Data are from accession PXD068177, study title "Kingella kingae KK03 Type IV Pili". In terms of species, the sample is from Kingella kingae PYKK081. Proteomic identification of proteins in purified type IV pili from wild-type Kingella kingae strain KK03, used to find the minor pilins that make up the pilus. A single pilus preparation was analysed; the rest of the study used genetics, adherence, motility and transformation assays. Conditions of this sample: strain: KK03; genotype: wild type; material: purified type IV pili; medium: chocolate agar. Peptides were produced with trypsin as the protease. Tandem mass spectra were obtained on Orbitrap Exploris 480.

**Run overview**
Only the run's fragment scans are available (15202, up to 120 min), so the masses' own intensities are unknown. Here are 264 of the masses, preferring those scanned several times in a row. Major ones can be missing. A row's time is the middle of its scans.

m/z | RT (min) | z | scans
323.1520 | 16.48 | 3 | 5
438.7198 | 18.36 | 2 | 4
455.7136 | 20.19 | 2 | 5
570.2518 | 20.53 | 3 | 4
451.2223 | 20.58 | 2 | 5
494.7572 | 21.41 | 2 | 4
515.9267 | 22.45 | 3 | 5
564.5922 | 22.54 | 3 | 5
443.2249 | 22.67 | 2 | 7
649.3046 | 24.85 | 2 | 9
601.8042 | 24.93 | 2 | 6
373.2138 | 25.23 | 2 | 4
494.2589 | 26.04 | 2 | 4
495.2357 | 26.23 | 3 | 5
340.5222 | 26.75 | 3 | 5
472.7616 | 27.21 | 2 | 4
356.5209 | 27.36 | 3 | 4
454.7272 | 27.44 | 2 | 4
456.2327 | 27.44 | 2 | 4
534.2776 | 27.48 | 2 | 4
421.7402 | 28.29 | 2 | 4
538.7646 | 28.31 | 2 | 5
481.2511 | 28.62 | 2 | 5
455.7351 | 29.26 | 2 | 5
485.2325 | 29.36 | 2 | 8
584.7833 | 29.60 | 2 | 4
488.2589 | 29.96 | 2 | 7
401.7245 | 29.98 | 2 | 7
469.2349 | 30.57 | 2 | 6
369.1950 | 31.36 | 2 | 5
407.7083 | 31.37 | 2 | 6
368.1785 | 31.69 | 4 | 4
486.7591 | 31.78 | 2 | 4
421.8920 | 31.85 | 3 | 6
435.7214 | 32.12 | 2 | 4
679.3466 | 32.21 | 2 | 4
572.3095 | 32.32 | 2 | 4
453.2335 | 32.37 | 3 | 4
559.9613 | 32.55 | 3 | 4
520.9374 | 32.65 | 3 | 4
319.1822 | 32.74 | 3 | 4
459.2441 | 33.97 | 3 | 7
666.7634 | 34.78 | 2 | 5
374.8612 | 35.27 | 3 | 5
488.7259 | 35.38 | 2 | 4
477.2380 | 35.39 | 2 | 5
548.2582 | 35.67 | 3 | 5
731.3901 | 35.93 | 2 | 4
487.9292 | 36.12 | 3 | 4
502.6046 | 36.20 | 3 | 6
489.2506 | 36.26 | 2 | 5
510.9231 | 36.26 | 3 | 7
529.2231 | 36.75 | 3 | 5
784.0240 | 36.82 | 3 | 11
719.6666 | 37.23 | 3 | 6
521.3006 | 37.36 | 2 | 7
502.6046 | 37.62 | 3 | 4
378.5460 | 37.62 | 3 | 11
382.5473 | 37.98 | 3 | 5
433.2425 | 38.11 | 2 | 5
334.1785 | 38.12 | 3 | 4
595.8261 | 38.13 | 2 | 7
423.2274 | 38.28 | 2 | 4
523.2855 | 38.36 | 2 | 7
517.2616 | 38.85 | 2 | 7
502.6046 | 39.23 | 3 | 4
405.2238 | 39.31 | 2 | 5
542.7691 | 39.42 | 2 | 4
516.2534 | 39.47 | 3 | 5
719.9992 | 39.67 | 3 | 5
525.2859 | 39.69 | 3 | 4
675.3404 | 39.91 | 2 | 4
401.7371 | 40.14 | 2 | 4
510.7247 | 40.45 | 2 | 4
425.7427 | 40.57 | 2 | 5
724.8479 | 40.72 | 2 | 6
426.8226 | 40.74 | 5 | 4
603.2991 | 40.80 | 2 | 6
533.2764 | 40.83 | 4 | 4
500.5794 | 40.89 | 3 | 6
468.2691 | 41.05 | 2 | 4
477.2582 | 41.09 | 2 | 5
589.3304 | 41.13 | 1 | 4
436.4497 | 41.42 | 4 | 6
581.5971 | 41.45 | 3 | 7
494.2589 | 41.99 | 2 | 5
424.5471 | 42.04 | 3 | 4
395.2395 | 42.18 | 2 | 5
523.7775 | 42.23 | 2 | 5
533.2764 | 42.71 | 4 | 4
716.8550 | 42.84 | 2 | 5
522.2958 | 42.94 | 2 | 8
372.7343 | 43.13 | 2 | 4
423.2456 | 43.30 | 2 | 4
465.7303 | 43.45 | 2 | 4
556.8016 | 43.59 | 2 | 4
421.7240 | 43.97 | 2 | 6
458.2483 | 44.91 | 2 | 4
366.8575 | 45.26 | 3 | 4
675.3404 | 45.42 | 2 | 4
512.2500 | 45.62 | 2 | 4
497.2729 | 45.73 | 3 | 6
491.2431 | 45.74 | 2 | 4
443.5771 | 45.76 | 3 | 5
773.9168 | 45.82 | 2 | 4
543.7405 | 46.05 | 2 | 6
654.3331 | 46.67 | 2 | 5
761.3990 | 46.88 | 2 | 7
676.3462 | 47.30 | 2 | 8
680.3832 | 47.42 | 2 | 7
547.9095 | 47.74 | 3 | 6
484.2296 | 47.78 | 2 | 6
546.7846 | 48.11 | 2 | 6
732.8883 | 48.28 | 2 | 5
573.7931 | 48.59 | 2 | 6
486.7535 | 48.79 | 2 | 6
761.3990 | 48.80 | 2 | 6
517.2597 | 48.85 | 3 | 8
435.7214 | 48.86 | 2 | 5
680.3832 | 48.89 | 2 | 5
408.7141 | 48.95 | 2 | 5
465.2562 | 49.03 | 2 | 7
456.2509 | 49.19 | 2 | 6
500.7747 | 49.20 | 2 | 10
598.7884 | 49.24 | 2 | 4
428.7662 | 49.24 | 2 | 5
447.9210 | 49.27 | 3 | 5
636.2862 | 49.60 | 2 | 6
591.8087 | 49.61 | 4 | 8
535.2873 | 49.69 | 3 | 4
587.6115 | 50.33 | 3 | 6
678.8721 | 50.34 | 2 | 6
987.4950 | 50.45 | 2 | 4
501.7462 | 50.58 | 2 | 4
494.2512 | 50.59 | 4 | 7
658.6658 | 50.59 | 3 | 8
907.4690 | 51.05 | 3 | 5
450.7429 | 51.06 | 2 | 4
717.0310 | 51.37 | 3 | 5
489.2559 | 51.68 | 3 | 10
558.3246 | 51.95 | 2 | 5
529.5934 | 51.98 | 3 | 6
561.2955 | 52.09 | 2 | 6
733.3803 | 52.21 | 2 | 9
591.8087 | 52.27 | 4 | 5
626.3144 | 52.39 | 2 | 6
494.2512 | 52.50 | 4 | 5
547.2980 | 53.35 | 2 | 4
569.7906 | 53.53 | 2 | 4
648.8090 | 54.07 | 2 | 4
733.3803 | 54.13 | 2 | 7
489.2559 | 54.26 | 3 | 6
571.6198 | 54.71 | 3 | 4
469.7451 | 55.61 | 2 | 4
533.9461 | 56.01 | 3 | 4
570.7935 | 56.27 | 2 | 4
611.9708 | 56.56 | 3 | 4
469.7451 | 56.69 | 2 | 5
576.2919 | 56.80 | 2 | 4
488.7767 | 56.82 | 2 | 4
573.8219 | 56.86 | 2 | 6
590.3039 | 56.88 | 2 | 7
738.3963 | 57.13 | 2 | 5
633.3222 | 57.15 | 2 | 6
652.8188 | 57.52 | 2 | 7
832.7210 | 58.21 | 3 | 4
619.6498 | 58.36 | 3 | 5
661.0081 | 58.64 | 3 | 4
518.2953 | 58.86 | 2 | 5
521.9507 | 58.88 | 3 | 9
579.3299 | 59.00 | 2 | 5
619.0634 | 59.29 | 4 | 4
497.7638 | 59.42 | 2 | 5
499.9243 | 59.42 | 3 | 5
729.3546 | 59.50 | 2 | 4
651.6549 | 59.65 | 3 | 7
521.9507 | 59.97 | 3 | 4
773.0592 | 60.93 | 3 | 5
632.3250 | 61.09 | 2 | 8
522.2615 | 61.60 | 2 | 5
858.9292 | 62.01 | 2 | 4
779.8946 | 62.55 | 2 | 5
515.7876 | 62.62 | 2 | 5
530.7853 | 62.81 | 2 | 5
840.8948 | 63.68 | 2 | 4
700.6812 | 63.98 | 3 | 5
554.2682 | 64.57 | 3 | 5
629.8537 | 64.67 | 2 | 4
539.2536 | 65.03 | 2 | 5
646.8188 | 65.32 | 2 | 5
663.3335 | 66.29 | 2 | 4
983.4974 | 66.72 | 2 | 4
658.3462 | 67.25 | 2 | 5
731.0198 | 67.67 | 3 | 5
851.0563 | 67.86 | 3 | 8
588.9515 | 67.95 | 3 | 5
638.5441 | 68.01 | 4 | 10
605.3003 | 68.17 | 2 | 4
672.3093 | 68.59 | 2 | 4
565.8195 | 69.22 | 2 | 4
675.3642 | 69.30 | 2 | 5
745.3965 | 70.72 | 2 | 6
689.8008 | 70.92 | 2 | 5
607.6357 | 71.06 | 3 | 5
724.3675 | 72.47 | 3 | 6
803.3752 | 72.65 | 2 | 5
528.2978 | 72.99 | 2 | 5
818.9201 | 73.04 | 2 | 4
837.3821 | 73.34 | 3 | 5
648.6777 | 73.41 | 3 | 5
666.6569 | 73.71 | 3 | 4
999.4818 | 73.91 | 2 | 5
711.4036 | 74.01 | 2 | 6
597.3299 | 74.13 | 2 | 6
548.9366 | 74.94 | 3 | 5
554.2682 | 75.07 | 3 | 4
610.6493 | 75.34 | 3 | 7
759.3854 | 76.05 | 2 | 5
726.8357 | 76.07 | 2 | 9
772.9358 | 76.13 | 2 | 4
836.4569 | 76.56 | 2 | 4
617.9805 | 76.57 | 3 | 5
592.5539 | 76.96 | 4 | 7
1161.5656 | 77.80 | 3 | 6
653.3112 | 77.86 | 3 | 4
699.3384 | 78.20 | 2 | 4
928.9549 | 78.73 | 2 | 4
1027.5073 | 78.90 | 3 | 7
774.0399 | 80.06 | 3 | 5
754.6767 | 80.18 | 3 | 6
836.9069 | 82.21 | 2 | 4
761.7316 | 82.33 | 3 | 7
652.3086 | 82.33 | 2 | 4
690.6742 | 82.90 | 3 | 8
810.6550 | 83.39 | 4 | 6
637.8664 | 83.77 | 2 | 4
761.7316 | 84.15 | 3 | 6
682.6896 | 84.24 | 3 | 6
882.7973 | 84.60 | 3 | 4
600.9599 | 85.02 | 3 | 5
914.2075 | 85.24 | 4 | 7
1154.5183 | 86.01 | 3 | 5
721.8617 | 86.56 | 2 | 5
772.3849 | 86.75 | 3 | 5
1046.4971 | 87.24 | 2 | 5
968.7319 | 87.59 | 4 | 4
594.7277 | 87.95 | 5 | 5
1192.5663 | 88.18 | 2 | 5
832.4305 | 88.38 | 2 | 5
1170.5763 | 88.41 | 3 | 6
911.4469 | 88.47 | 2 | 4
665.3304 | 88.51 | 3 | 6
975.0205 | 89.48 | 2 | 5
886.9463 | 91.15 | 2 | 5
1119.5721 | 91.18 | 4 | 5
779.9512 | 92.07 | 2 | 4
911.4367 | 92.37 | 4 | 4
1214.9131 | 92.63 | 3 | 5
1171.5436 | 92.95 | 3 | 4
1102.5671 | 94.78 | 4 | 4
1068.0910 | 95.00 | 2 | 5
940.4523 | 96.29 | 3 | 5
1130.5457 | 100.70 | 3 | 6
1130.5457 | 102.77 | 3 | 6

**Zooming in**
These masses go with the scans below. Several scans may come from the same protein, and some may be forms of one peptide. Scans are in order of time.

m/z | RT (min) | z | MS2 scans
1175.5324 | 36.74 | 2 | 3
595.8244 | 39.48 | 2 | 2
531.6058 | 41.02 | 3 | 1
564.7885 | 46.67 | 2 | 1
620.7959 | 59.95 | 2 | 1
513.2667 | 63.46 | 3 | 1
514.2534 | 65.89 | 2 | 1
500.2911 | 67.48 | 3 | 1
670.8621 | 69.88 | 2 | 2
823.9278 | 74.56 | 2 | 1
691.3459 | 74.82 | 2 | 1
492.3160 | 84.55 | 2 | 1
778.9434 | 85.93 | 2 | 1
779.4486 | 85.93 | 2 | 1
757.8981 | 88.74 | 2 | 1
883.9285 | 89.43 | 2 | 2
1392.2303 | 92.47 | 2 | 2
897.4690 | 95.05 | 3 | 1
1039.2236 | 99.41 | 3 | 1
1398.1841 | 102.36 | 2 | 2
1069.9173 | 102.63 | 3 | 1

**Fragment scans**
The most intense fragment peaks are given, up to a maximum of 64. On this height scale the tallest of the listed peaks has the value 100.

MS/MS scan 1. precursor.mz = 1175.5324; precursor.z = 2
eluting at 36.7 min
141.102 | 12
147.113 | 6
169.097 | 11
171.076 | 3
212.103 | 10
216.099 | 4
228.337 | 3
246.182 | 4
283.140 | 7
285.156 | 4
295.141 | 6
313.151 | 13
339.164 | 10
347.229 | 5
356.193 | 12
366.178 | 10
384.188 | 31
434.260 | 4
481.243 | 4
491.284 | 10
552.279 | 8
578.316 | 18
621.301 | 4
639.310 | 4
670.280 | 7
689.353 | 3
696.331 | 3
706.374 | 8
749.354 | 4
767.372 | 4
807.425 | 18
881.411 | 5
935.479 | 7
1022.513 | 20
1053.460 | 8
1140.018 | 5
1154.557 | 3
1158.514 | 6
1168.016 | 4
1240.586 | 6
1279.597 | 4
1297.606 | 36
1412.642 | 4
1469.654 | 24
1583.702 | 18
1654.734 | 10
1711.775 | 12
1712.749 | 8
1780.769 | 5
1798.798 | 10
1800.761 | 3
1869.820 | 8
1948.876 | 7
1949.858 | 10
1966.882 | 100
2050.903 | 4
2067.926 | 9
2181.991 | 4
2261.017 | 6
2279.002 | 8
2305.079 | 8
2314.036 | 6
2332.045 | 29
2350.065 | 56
Ranking:
  APNTPASGANGDGSMSQTQSGSTVK	0.99
Interpreted peaks: 1966.882 = y21 | 2350.065 = parent | 1297.606 = y13 | 384.188 = b4 | 1469.654 = y15 | 1022.513 = y10 | 578.316 = y6 | 807.425 = y8 | 1583.702 = y16 | 313.151 = int. PNT | 356.193 = a4 | 141.102 = a2 | 169.097 = b2 | 366.178 = b4-H2O | 1949.858 = y21-NH3 | 491.284 = y5 | 1798.798 = y19 | 212.103 = int. PN | 1654.734 = y17 | 2067.926 = y22 | 706.374 = y7 | 552.279 = b6 | 2279.002 = y24 | 1869.820 = y20 | 1053.460 = b12 | 935.479 = y9 | 283.140 = b3 | 1948.876 = y21-H2O | 2261.017 = y24-H2O | 295.141 = int. PNT-H2O | 1240.586 = y12 | 147.113 = y1 | 1780.769 = y19-H2O | 881.411 = b10 | 1140.018 = y24++ | 347.229 = y3 | 767.372 = b9 | 749.354 = b9-H2O | 216.099 = int. NT | 246.182 = y2 | 434.260 = y4 | 481.243 = b5 | 1412.642 = y14 | 2181.991 = y23 | 2050.903 = y22-NH3 | 621.301 = b7-H2O | 639.310 = b7 | 1279.597 = y13-H2O | 689.353 = y7-NH3 | 696.331 = b8

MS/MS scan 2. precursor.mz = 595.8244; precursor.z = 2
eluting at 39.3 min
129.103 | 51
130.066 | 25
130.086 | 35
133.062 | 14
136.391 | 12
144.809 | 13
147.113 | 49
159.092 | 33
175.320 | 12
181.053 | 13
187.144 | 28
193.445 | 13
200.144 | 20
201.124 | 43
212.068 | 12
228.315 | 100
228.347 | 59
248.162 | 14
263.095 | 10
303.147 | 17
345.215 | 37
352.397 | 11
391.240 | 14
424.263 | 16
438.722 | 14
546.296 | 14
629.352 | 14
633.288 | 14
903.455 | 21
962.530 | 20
Ranking: none found

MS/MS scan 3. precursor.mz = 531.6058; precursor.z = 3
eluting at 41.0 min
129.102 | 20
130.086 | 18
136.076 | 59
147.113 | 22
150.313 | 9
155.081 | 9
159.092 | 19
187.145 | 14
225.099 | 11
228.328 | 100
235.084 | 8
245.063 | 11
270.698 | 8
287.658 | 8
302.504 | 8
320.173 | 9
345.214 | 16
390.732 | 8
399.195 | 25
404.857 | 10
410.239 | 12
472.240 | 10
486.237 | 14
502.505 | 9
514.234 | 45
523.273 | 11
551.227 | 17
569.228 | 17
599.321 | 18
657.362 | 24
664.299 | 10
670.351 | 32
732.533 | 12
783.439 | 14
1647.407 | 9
Ranking:
  NHETSLQLALSHDK	0.99
Interpreted peaks: 670.351 = y6 | 399.195 = y3 | 147.113 = y1 | 129.102 = y1-H2O | 130.086 = y1-NH3 | 599.321 = y5 | 569.228 = b5 | 551.227 = b5-H2O | 486.237 = y4 | 783.439 = y7 | 664.299 = b6-H2O | 235.084 = b2-NH3

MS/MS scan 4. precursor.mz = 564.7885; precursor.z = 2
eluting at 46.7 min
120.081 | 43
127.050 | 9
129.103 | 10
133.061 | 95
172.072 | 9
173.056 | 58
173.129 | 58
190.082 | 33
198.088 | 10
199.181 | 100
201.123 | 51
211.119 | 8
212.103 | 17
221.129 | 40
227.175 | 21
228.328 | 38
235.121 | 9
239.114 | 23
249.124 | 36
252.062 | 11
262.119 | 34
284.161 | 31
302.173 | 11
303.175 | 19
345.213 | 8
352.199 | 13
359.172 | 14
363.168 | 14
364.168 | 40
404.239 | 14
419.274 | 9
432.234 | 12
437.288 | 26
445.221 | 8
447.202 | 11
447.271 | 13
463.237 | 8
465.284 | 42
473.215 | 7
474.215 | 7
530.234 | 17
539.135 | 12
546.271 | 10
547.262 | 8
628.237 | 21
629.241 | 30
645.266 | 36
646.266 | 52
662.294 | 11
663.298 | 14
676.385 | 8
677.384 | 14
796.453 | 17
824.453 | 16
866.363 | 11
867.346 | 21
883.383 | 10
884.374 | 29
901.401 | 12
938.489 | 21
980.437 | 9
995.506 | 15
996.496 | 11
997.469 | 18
Ranking: unassigned

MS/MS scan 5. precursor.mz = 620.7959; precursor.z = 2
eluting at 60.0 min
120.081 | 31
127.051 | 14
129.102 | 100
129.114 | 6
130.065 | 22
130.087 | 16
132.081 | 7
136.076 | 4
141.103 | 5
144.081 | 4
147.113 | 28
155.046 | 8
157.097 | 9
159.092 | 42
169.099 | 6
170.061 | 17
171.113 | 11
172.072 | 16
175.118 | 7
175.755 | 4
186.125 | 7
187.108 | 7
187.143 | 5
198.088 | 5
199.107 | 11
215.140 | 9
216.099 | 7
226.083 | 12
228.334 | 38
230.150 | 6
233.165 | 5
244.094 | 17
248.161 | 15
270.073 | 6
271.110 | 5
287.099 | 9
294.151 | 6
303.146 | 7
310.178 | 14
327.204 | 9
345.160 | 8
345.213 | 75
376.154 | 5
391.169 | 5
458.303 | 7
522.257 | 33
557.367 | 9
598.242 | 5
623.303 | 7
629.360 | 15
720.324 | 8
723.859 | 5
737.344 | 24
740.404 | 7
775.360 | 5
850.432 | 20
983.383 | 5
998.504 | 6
Ranking:
  ENFINTPDYK	0.99
Interpreted peaks: 129.102 = y1-H2O | 522.257 = y4 | 120.081 = imm F | 147.113 = y1 | 737.344 = y6 | 850.432 = y7 | 244.094 = b2 | 130.087 = y1-NH3 | 310.178 = y2 | 226.083 = b2-H2O | 720.324 = y6-NH3 | 303.146 = y5-H2O++ | 216.099 = a2 | 623.303 = y5 | 391.169 = b3 | 136.076 = imm Y

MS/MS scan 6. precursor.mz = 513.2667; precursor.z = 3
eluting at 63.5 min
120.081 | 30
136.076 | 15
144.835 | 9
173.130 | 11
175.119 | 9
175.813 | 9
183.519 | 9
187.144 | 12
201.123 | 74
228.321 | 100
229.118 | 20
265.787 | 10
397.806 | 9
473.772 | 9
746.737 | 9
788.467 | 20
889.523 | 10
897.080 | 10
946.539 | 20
Ranking:
  DLDTFGTSAVEVKR	0.90
Interpreted peaks: 201.123 = a2 | 120.081 = imm F | 229.118 = b2 | 788.467 = y7 | 946.539 = y9 | 889.523 = y8 | 473.772 = y9++ | 175.119 = y1

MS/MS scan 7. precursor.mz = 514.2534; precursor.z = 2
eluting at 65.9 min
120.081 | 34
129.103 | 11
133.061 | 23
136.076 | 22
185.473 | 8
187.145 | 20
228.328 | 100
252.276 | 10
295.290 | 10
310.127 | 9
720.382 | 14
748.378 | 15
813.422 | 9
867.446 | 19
Ranking:
  IYREWFN	0.55
Interpreted peaks: 120.081 = imm F | 133.061 = y1 | 136.076 = imm Y | 748.378 = b5 | 720.382 = a5

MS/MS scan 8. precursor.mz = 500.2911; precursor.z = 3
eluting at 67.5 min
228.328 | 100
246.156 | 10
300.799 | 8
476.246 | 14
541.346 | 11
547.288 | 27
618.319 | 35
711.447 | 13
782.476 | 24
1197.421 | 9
Ranking:
  KADIILGAVAATEAR	0.90
Interpreted peaks: 618.319 = y6 | 547.288 = y5 | 782.476 = b8 | 476.246 = y4 | 711.447 = b7 | 246.156 = y2

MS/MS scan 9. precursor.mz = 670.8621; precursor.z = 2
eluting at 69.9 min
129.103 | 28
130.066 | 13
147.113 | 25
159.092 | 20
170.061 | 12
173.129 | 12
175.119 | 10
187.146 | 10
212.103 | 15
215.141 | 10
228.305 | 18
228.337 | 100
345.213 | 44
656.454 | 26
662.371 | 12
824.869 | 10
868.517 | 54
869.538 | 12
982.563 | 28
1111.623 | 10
Ranking:
  QTENPDALLLAR	0.90
Interpreted peaks: 868.517 = y8 | 982.563 = y9 | 656.454 = y6 | 212.103 = b2-H2O | 1111.623 = y10 | 175.119 = y1

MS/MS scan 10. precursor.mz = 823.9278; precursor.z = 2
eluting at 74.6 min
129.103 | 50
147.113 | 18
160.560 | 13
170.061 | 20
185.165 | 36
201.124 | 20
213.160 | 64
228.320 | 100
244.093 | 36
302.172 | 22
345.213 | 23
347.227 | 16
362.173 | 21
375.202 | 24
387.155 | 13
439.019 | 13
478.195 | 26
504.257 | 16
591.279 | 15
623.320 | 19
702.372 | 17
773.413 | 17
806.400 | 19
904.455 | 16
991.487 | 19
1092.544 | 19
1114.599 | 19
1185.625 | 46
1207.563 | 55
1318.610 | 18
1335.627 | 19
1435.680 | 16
Ranking:
  IVVQDTSTALDDLEK	0.99
Interpreted peaks: 213.160 = b2 | 1207.563 = y11 | 129.103 = y1-H2O | 185.165 = a2 | 1335.627 = y12 | 1092.544 = y10 | 991.487 = y9 | 1318.610 = y12-NH3 | 147.113 = y1 | 904.455 = y8 | 504.257 = y4

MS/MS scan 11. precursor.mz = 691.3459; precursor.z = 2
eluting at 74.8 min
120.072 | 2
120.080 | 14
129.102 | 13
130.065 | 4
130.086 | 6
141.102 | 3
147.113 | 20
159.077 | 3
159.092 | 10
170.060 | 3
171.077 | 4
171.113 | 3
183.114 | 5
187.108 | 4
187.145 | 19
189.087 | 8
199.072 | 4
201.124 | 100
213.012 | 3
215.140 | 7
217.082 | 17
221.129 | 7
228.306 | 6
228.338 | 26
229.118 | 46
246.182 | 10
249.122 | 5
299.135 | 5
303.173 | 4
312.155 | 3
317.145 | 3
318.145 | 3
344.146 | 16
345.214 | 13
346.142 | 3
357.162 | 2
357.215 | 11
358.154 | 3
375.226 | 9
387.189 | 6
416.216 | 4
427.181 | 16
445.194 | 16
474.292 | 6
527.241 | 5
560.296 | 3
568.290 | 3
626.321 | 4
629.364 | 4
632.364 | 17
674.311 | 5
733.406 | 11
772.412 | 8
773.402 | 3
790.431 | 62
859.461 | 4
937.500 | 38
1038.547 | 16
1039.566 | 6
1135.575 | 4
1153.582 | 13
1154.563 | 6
Compared with scan 6, the neutral mass is about 156.10 Da lighter. The peaks in common include that scan's b2. Moved by the same mass: scan 6's y7 to 632.364 (y6 here), y8 to 733.406 (y7 here), y9 to 790.431 (y8 here).
Ranking:
  DLDTFGTSAVEVK	0.99
Interpreted peaks: 201.124 = a2 | 790.431 = y8 | 229.118 = b2 | 937.500 = y9 | 147.113 = y1 | 217.082 = int. DT | 632.364 = y6 | 1038.547 = y10 | 427.181 = b4-H2O | 445.194 = b4 | 344.146 = b3 | 120.080 = imm F | 1153.582 = y11 | 129.102 = y1-H2O | 733.406 = y7 | 357.215 = y3-H2O | 246.182 = y2 | 375.226 = y3 | 772.412 = y8-H2O | 189.087 = int. TS | 221.129 = int. TF-CO | 387.189 = int. SAVE | 474.292 = y4 | 130.086 = y1-NH3 | 249.122 = int. TF | 199.072 = int. DT-H2O | 171.077 = int. TS-H2O | 1135.575 = y11-H2O | 773.402 = y8-NH3 | 317.145 = int. GTSA | 159.077 = int. GT | 171.113 = int. AV | 568.290 = y11-H2O++

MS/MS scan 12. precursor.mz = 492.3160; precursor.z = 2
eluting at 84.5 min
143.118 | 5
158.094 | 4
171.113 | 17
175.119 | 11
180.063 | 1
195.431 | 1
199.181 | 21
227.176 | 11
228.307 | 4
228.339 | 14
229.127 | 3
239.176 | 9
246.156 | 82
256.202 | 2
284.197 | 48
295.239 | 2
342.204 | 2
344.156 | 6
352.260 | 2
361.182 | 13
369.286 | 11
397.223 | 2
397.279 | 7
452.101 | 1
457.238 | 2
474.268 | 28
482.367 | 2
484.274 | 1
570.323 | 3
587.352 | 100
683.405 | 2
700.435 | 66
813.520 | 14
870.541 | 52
Ranking:
  LGLILLDAR	0.99
Interpreted peaks: 587.352 = y5 | 246.156 = y2 | 700.435 = y6 | 870.541 = y8 | 284.197 = b3 | 474.268 = y4 | 199.181 = int. LI-CO | 171.113 = b2 | 813.520 = y7 | 361.182 = y3 | 227.176 = int. LI | 175.119 = y1 | 369.286 = a4 | 397.279 = b4 | 344.156 = y3-NH3 | 143.118 = a2 | 158.094 = y1-NH3 | 229.127 = y2-NH3 | 570.323 = y5-NH3 | 342.204 = int. LLD | 457.238 = y4-NH3 | 683.405 = y6-NH3 | 256.202 = a3

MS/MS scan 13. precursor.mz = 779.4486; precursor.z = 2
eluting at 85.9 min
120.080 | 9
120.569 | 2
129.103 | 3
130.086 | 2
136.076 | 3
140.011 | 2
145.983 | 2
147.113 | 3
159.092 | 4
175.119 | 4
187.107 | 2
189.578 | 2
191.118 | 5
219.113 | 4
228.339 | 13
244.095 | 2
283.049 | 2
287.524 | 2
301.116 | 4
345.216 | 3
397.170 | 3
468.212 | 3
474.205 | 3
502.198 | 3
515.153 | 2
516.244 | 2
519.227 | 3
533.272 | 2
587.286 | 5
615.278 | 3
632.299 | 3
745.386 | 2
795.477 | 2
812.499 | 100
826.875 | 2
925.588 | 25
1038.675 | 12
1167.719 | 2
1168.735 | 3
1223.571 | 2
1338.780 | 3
Ranking:
  AFGNELIPAGSIIVR via the M+1 peak	0.90
Interpreted peaks: 812.499 = y8 | 925.588 = y9 | 1038.675 = y10 | 120.080 = imm F | 191.118 = a2 | 301.116 = int. GNE | 219.113 = b2 | 175.119 = y1 | 502.198 = b5-NH3 | 519.227 = b5 | 1338.780 = y13 | 615.278 = b6-NH3 | 632.299 = b6 | 1167.719 = y11 | 795.477 = y8-NH3 | 244.095 = int. NE | 745.386 = b7

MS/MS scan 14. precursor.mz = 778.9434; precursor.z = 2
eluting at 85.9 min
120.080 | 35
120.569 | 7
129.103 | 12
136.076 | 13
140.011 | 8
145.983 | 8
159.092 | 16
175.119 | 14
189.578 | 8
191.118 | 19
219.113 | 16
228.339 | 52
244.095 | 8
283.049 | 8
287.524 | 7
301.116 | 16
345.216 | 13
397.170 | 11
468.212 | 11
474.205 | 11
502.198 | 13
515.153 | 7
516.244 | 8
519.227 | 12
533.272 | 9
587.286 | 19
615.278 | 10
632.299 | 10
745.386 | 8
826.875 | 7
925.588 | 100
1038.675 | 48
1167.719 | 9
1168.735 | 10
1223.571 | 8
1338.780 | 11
Ranking:
  AFGNELIPAGSIIVR	0.90
Interpreted peaks: 925.588 = y9 | 1038.675 = y10 | 120.080 = imm F | 191.118 = a2 | 301.116 = int. GNE | 219.113 = b2 | 175.119 = y1 | 502.198 = b5-NH3 | 519.227 = b5 | 1338.780 = y13 | 615.278 = b6-NH3 | 632.299 = b6 | 1167.719 = y11 | 244.095 = int. NE | 745.386 = b7

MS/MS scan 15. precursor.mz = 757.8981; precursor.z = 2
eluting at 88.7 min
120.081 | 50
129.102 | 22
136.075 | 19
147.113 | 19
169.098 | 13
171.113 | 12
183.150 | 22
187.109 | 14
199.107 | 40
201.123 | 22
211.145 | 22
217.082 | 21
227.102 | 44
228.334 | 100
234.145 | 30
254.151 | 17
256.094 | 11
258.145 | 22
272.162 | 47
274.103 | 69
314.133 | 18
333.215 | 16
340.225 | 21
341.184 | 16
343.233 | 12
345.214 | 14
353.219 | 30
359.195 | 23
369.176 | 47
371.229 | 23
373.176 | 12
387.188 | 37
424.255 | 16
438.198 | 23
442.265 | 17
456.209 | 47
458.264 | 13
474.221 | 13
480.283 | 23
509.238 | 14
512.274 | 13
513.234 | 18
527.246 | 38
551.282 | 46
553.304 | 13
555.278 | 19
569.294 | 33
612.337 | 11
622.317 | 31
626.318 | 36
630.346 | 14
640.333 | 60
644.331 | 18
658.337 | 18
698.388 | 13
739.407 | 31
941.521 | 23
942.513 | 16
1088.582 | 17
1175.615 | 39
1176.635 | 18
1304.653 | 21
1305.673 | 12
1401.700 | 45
Ranking:
  LPESFGSVAFFVSK	0.99
Interpreted peaks: 120.081 = imm F | 1401.700 = y13 | 1175.615 = y11 | 234.145 = y2 | 941.521 = y9 | 480.283 = y4 | 258.145 = int. SVA | 183.150 = a2 | 129.102 = y1-H2O | 211.145 = b2 | 1304.653 = y12 | 147.113 = y1 | 314.133 = int. PES | 1088.582 = y10 | 333.215 = y3 | 698.388 = y6

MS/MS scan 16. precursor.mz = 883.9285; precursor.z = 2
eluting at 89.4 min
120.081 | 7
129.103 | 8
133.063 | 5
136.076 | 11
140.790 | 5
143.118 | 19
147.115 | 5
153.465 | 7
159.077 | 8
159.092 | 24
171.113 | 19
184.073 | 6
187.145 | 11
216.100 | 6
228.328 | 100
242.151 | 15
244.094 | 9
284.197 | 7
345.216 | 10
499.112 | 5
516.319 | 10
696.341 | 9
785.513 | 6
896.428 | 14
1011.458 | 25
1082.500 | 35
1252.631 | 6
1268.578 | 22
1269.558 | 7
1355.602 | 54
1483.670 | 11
Ranking:
  AVLQSWADAEWFTSR	0.99
Interpreted peaks: 1355.602 = y11 | 1082.500 = y9 | 1011.458 = y8 | 159.092 = imm W | 1268.578 = y10 | 143.118 = a2 | 171.113 = b2 | 242.151 = int. LQ | 896.428 = y7 | 1483.670 = y12 | 696.341 = y5 | 284.197 = b3 | 120.081 = imm F | 216.100 = int. QS

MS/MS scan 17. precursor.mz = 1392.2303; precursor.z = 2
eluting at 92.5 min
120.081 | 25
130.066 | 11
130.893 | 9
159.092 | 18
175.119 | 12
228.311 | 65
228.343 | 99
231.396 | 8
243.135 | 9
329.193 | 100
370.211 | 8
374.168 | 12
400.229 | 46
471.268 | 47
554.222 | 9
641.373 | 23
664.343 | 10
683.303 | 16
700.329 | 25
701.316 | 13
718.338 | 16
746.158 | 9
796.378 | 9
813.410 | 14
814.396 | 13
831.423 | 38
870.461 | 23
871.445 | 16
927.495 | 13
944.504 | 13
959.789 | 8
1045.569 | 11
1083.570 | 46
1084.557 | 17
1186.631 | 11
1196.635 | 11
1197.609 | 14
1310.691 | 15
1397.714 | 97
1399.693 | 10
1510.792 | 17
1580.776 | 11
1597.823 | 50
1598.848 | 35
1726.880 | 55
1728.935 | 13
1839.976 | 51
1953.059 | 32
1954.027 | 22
Ranking:
  TSANVSSAIILESISNINVNDAVAAPGR	0.99
Interpreted peaks: 329.193 = y3 | 1397.714 = y14 | 1726.880 = y17 | 1839.976 = y18 | 1597.823 = y16 | 471.268 = y5 | 1083.570 = y11 | 400.229 = y4 | 831.423 = b9 | 1953.059 = y19 | 700.329 = b8-H2O | 641.373 = y7 | 1510.792 = y15 | 718.338 = b8 | 1310.691 = y13 | 813.410 = b9-H2O | 927.495 = b10-NH3 | 944.504 = b10 | 814.396 = b9-NH3 | 701.316 = b8-NH3 | 175.119 = y1 | 374.168 = b4 | 1186.631 = b12 | 1196.635 = y12 | 243.135 = int. LE

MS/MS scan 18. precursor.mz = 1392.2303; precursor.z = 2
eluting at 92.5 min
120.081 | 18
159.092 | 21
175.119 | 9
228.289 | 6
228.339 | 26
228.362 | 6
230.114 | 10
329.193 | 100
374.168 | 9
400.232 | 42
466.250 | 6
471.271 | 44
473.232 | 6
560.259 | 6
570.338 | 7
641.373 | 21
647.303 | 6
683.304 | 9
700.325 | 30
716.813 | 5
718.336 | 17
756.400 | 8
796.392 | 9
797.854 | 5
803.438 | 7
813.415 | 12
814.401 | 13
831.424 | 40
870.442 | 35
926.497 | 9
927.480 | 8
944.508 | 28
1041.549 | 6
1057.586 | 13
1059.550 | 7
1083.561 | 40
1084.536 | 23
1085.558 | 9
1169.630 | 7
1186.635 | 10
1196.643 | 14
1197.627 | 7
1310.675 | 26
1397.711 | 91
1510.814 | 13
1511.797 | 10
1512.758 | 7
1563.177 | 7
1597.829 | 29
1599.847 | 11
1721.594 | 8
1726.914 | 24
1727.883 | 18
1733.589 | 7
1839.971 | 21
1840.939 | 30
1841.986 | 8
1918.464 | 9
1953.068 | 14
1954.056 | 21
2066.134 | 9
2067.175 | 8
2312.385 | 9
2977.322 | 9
The same precursor as scan 17 and at about the same time. Shared peaks include scan 17's y11, y12, y13, y14, y15, y16, y18 and y19.
Ranking:
  TSANVSSAIILESISNINVNDAVAAPGR	0.99
Interpreted peaks: 329.193 = y3 | 1397.711 = y14 | 471.271 = y5 | 400.232 = y4 | 831.424 = b9 | 1083.561 = y11 | 870.442 = y9 | 700.325 = b8-H2O | 1597.829 = y16 | 944.508 = b10 | 1310.675 = y13 | 641.373 = y7 | 1839.971 = y18 | 1954.056 = y19 13C | 718.336 = b8 | 1953.068 = y19 | 1196.643 = y12 | 814.401 = b9-NH3 | 1510.814 = y15 | 1057.586 = b11 | 813.415 = b9-H2O | 1186.635 = b12 | 374.168 = b4 | 175.119 = y1 | 2066.134 = y20 | 926.497 = b10-H2O | 756.400 = y8 | 927.480 = b10-NH3 | 570.338 = y6 | 473.232 = b5 | 560.259 = b6 | 647.303 = b7

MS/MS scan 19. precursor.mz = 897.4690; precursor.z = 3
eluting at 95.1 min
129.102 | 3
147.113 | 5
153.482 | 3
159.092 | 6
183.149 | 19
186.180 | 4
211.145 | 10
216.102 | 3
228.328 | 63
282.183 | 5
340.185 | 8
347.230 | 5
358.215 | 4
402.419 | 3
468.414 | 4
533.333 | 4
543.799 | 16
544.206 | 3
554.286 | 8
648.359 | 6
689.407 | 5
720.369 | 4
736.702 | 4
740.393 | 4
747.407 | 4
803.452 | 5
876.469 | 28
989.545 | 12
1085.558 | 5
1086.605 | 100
Ranking:
  IAPIFFNTQEDSGALPIEVDVSSLK	0.90
Interpreted peaks: 1086.605 = y10 | 876.469 = y8 | 183.149 = int. PI-CO | 543.799 = y10++ | 989.545 = y9 | 211.145 = int. PI | 340.185 = int. PIE | 554.286 = int. PIEVD | 648.359 = y6 | 803.452 = b7 | 689.407 = b6 | 147.113 = y1 | 282.183 = b3 | 347.230 = y3 | 533.333 = y5 | 720.369 = int. PIFFNT | 358.215 = int. PIF | 129.102 = y1-H2O

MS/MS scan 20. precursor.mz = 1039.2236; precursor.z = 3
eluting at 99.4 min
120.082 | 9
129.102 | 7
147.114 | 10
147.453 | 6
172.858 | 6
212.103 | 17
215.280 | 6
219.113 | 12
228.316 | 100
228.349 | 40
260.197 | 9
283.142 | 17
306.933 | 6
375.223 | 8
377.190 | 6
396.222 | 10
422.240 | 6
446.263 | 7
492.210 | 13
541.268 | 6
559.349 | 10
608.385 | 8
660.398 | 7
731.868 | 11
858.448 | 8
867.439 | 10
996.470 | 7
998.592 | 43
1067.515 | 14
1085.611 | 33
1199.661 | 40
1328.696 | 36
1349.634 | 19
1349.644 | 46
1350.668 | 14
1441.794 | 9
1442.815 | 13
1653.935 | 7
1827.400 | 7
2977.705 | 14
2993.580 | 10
Ranking:
  FAASDIYVEAPNAILVLENSPIQTLADLK	0.99
Interpreted peaks: 998.592 = y9 | 1199.661 = y11 | 1328.696 = y12 | 1085.611 = y10 | 1349.634 = b13 | 283.142 = int. APN | 212.103 = int. PN | 1067.515 = b10 | 492.210 = b5 | 219.113 = b2 | 396.222 = int. PNAI | 147.114 = y1 | 559.349 = y5 | 867.439 = b8 | 1441.794 = y13 | 120.082 = imm F | 260.197 = y2 | 375.223 = y3 | 660.398 = y6 | 129.102 = y1-H2O | 1653.935 = y15 | 446.263 = y4 | 996.470 = b9

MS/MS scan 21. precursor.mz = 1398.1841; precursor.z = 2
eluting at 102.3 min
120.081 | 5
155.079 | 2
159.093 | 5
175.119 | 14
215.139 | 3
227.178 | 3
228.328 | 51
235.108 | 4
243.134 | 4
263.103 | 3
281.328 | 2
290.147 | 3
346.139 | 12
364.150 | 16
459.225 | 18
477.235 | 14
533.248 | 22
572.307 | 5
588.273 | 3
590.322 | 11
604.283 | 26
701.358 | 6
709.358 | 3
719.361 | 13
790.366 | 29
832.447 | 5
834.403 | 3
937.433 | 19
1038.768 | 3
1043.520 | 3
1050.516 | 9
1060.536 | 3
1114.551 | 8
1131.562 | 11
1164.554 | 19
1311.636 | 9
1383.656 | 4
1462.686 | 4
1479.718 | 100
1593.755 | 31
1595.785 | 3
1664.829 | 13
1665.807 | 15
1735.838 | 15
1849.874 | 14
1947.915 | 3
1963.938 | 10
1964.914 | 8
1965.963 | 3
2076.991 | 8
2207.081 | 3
Ranking:
  DFTLLELNNAANPAFNLFWAGWDR	0.99
Interpreted peaks: 1479.718 = y12 | 1593.755 = y13 | 790.366 = y6 | 604.283 = y5 | 533.248 = y4 | 937.433 = y7 | 1164.554 = y9 | 459.225 = b4-H2O | 364.150 = b3 | 1735.838 = y15 | 175.119 = y1 | 477.235 = b4 | 1849.874 = y16 | 719.361 = b6 | 346.139 = b3-H2O | 1131.562 = b10 | 590.322 = b5 | 1963.938 = y17 | 1050.516 = y8 | 1311.636 = y10 | 2076.991 = y18 | 1114.551 = b10-NH3 | 701.358 = b6-H2O | 159.093 = imm W | 832.447 = b7 | 572.307 = b5-H2O | 120.081 = imm F | 1462.686 = y12-NH3 | 235.108 = a2 | 243.134 = int. LE | 290.147 = y2 | 263.103 = b2 | 1060.536 = b9 | 227.178 = int. LL | 1043.520 = b9-NH3 | 215.139 = int. TL

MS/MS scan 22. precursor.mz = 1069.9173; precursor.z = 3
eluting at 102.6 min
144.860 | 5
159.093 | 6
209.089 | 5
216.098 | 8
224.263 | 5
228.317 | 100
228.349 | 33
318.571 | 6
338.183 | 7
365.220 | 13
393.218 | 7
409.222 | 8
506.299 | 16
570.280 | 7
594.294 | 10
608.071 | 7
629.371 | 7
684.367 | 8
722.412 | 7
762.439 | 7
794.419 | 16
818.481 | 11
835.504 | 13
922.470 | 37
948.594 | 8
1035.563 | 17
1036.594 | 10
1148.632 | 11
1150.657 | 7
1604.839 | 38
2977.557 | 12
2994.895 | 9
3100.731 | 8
Ranking:
  QPALLAQLLQQALNTPETELIQSLANAYR	0.90
Interpreted peaks: 1604.839 = y14 | 922.470 = y8 | 1035.563 = y9 | 506.299 = b5-NH3 | 794.419 = y7 | 835.504 = b8 | 818.481 = b8-NH3 | 1148.632 = y10 | 594.294 = y5 | 948.594 = b9 | 216.098 = int. NT | 409.222 = y3 | 722.412 = b7 | 338.183 = y2 | 570.280 = int. PETEL | 393.218 = b4-NH3 | 209.089 = b2-NH3

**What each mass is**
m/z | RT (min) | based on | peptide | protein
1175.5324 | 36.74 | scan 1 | APNTPASGANGDGSMSQTQSGSTVK | Protease 1 (P15636) of Achromobacter lyticus, a contaminant
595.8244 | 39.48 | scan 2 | unknown | -
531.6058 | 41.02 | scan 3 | NHETSLQLALSHDK | TPR repeat-containing protein NMB0313 (A0AAX2J5V7)
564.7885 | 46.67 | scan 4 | unknown | -
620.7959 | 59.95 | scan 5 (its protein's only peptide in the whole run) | ENFINTPDYK | Surface-adhesin protein E-like domain-containing protein (A0AAX2J2G8) (rests on one peptide)
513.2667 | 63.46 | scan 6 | DLDTFGTSAVEVKR | LysM domain/BON superfamily protein (A0AAX2J3G1)
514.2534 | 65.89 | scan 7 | IYREWFN (uncertain) | tcyA, if the peptide is right
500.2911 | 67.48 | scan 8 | KADIILGAVAATEAR | tcyA
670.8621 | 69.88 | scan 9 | QTENPDALLLAR | TPR repeat-containing protein NMB0313 (A0AAX2J5V7)
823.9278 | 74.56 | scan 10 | IVVQDTSTALDDLEK | tcyA
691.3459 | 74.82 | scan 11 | DLDTFGTSAVEVK | LysM domain/BON superfamily protein (A0AAX2J3G1)
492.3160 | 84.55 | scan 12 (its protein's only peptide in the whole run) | LGLILLDAR | Roadblock/LC7 domain (A0AAX2J243) (rests on one peptide)
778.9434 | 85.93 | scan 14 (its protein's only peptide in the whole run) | AFGNELIPAGSIIVR | rpmA (rests on one peptide)
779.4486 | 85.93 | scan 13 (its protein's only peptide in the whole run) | AFGNELIPAGSIIVR via the M+1 peak | rpmA (rests on one peptide)
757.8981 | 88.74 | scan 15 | LPESFGSVAFFVSK | tcyA
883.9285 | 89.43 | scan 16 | AVLQSWADAEWFTSR | acnB
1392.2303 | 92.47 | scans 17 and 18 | TSANVSSAIILESISNINVNDAVAAPGR | LysM domain/BON superfamily protein (A0AAX2J3G1)
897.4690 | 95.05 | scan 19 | IAPIFFNTQEDSGALPIEVDVSSLK | acnB
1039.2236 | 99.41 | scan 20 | FAASDIYVEAPNAILVLENSPIQTLADLK | tcyA
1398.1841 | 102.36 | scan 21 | DFTLLELNNAANPAFNLFWAGWDR | Protease 1 (P15636) of Achromobacter lyticus, a contaminant
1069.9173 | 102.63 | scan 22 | QPALLAQLLQQALNTPETELIQSLANAYR | TPR repeat-containing protein NMB0313 (A0AAX2J5V7)

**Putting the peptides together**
- Scans 1 and 21: 2 peptides of Protease 1 (P15636, Achromobacter lyticus), a common contaminant. These scans cover residues 287-311 and 318-341 of its 653 residues.
- Scans 3, 9 and 22: 3 peptides of TPR repeat-containing protein NMB0313 (NCTC10529_01634, A0AAX2J5V7). These scans cover residues 146-186 and 525-538 of its 577 residues.
- Scans 6, 11, 17 and 18: 3 peptides of LysM domain/BON superfamily protein (NCTC10529_01113, A0AAX2J3G1). These scans cover residues 355-396 of its 396 residues.
- Scans 8, 10, 15 and 20: 4 peptides of L-cystine-binding protein tcyA (tcyA, A0AAX2J274). These scans cover residues 125-139, 143-171, 175-189 and 242-255 of its 286 residues. Scan 7 may belong here too.
- Scans 16 and 19: 2 peptides of Aconitate hydratase B (acnB, A0AAX2J7I2). These scans cover residues 145-159 and 278-302 of its 861 residues.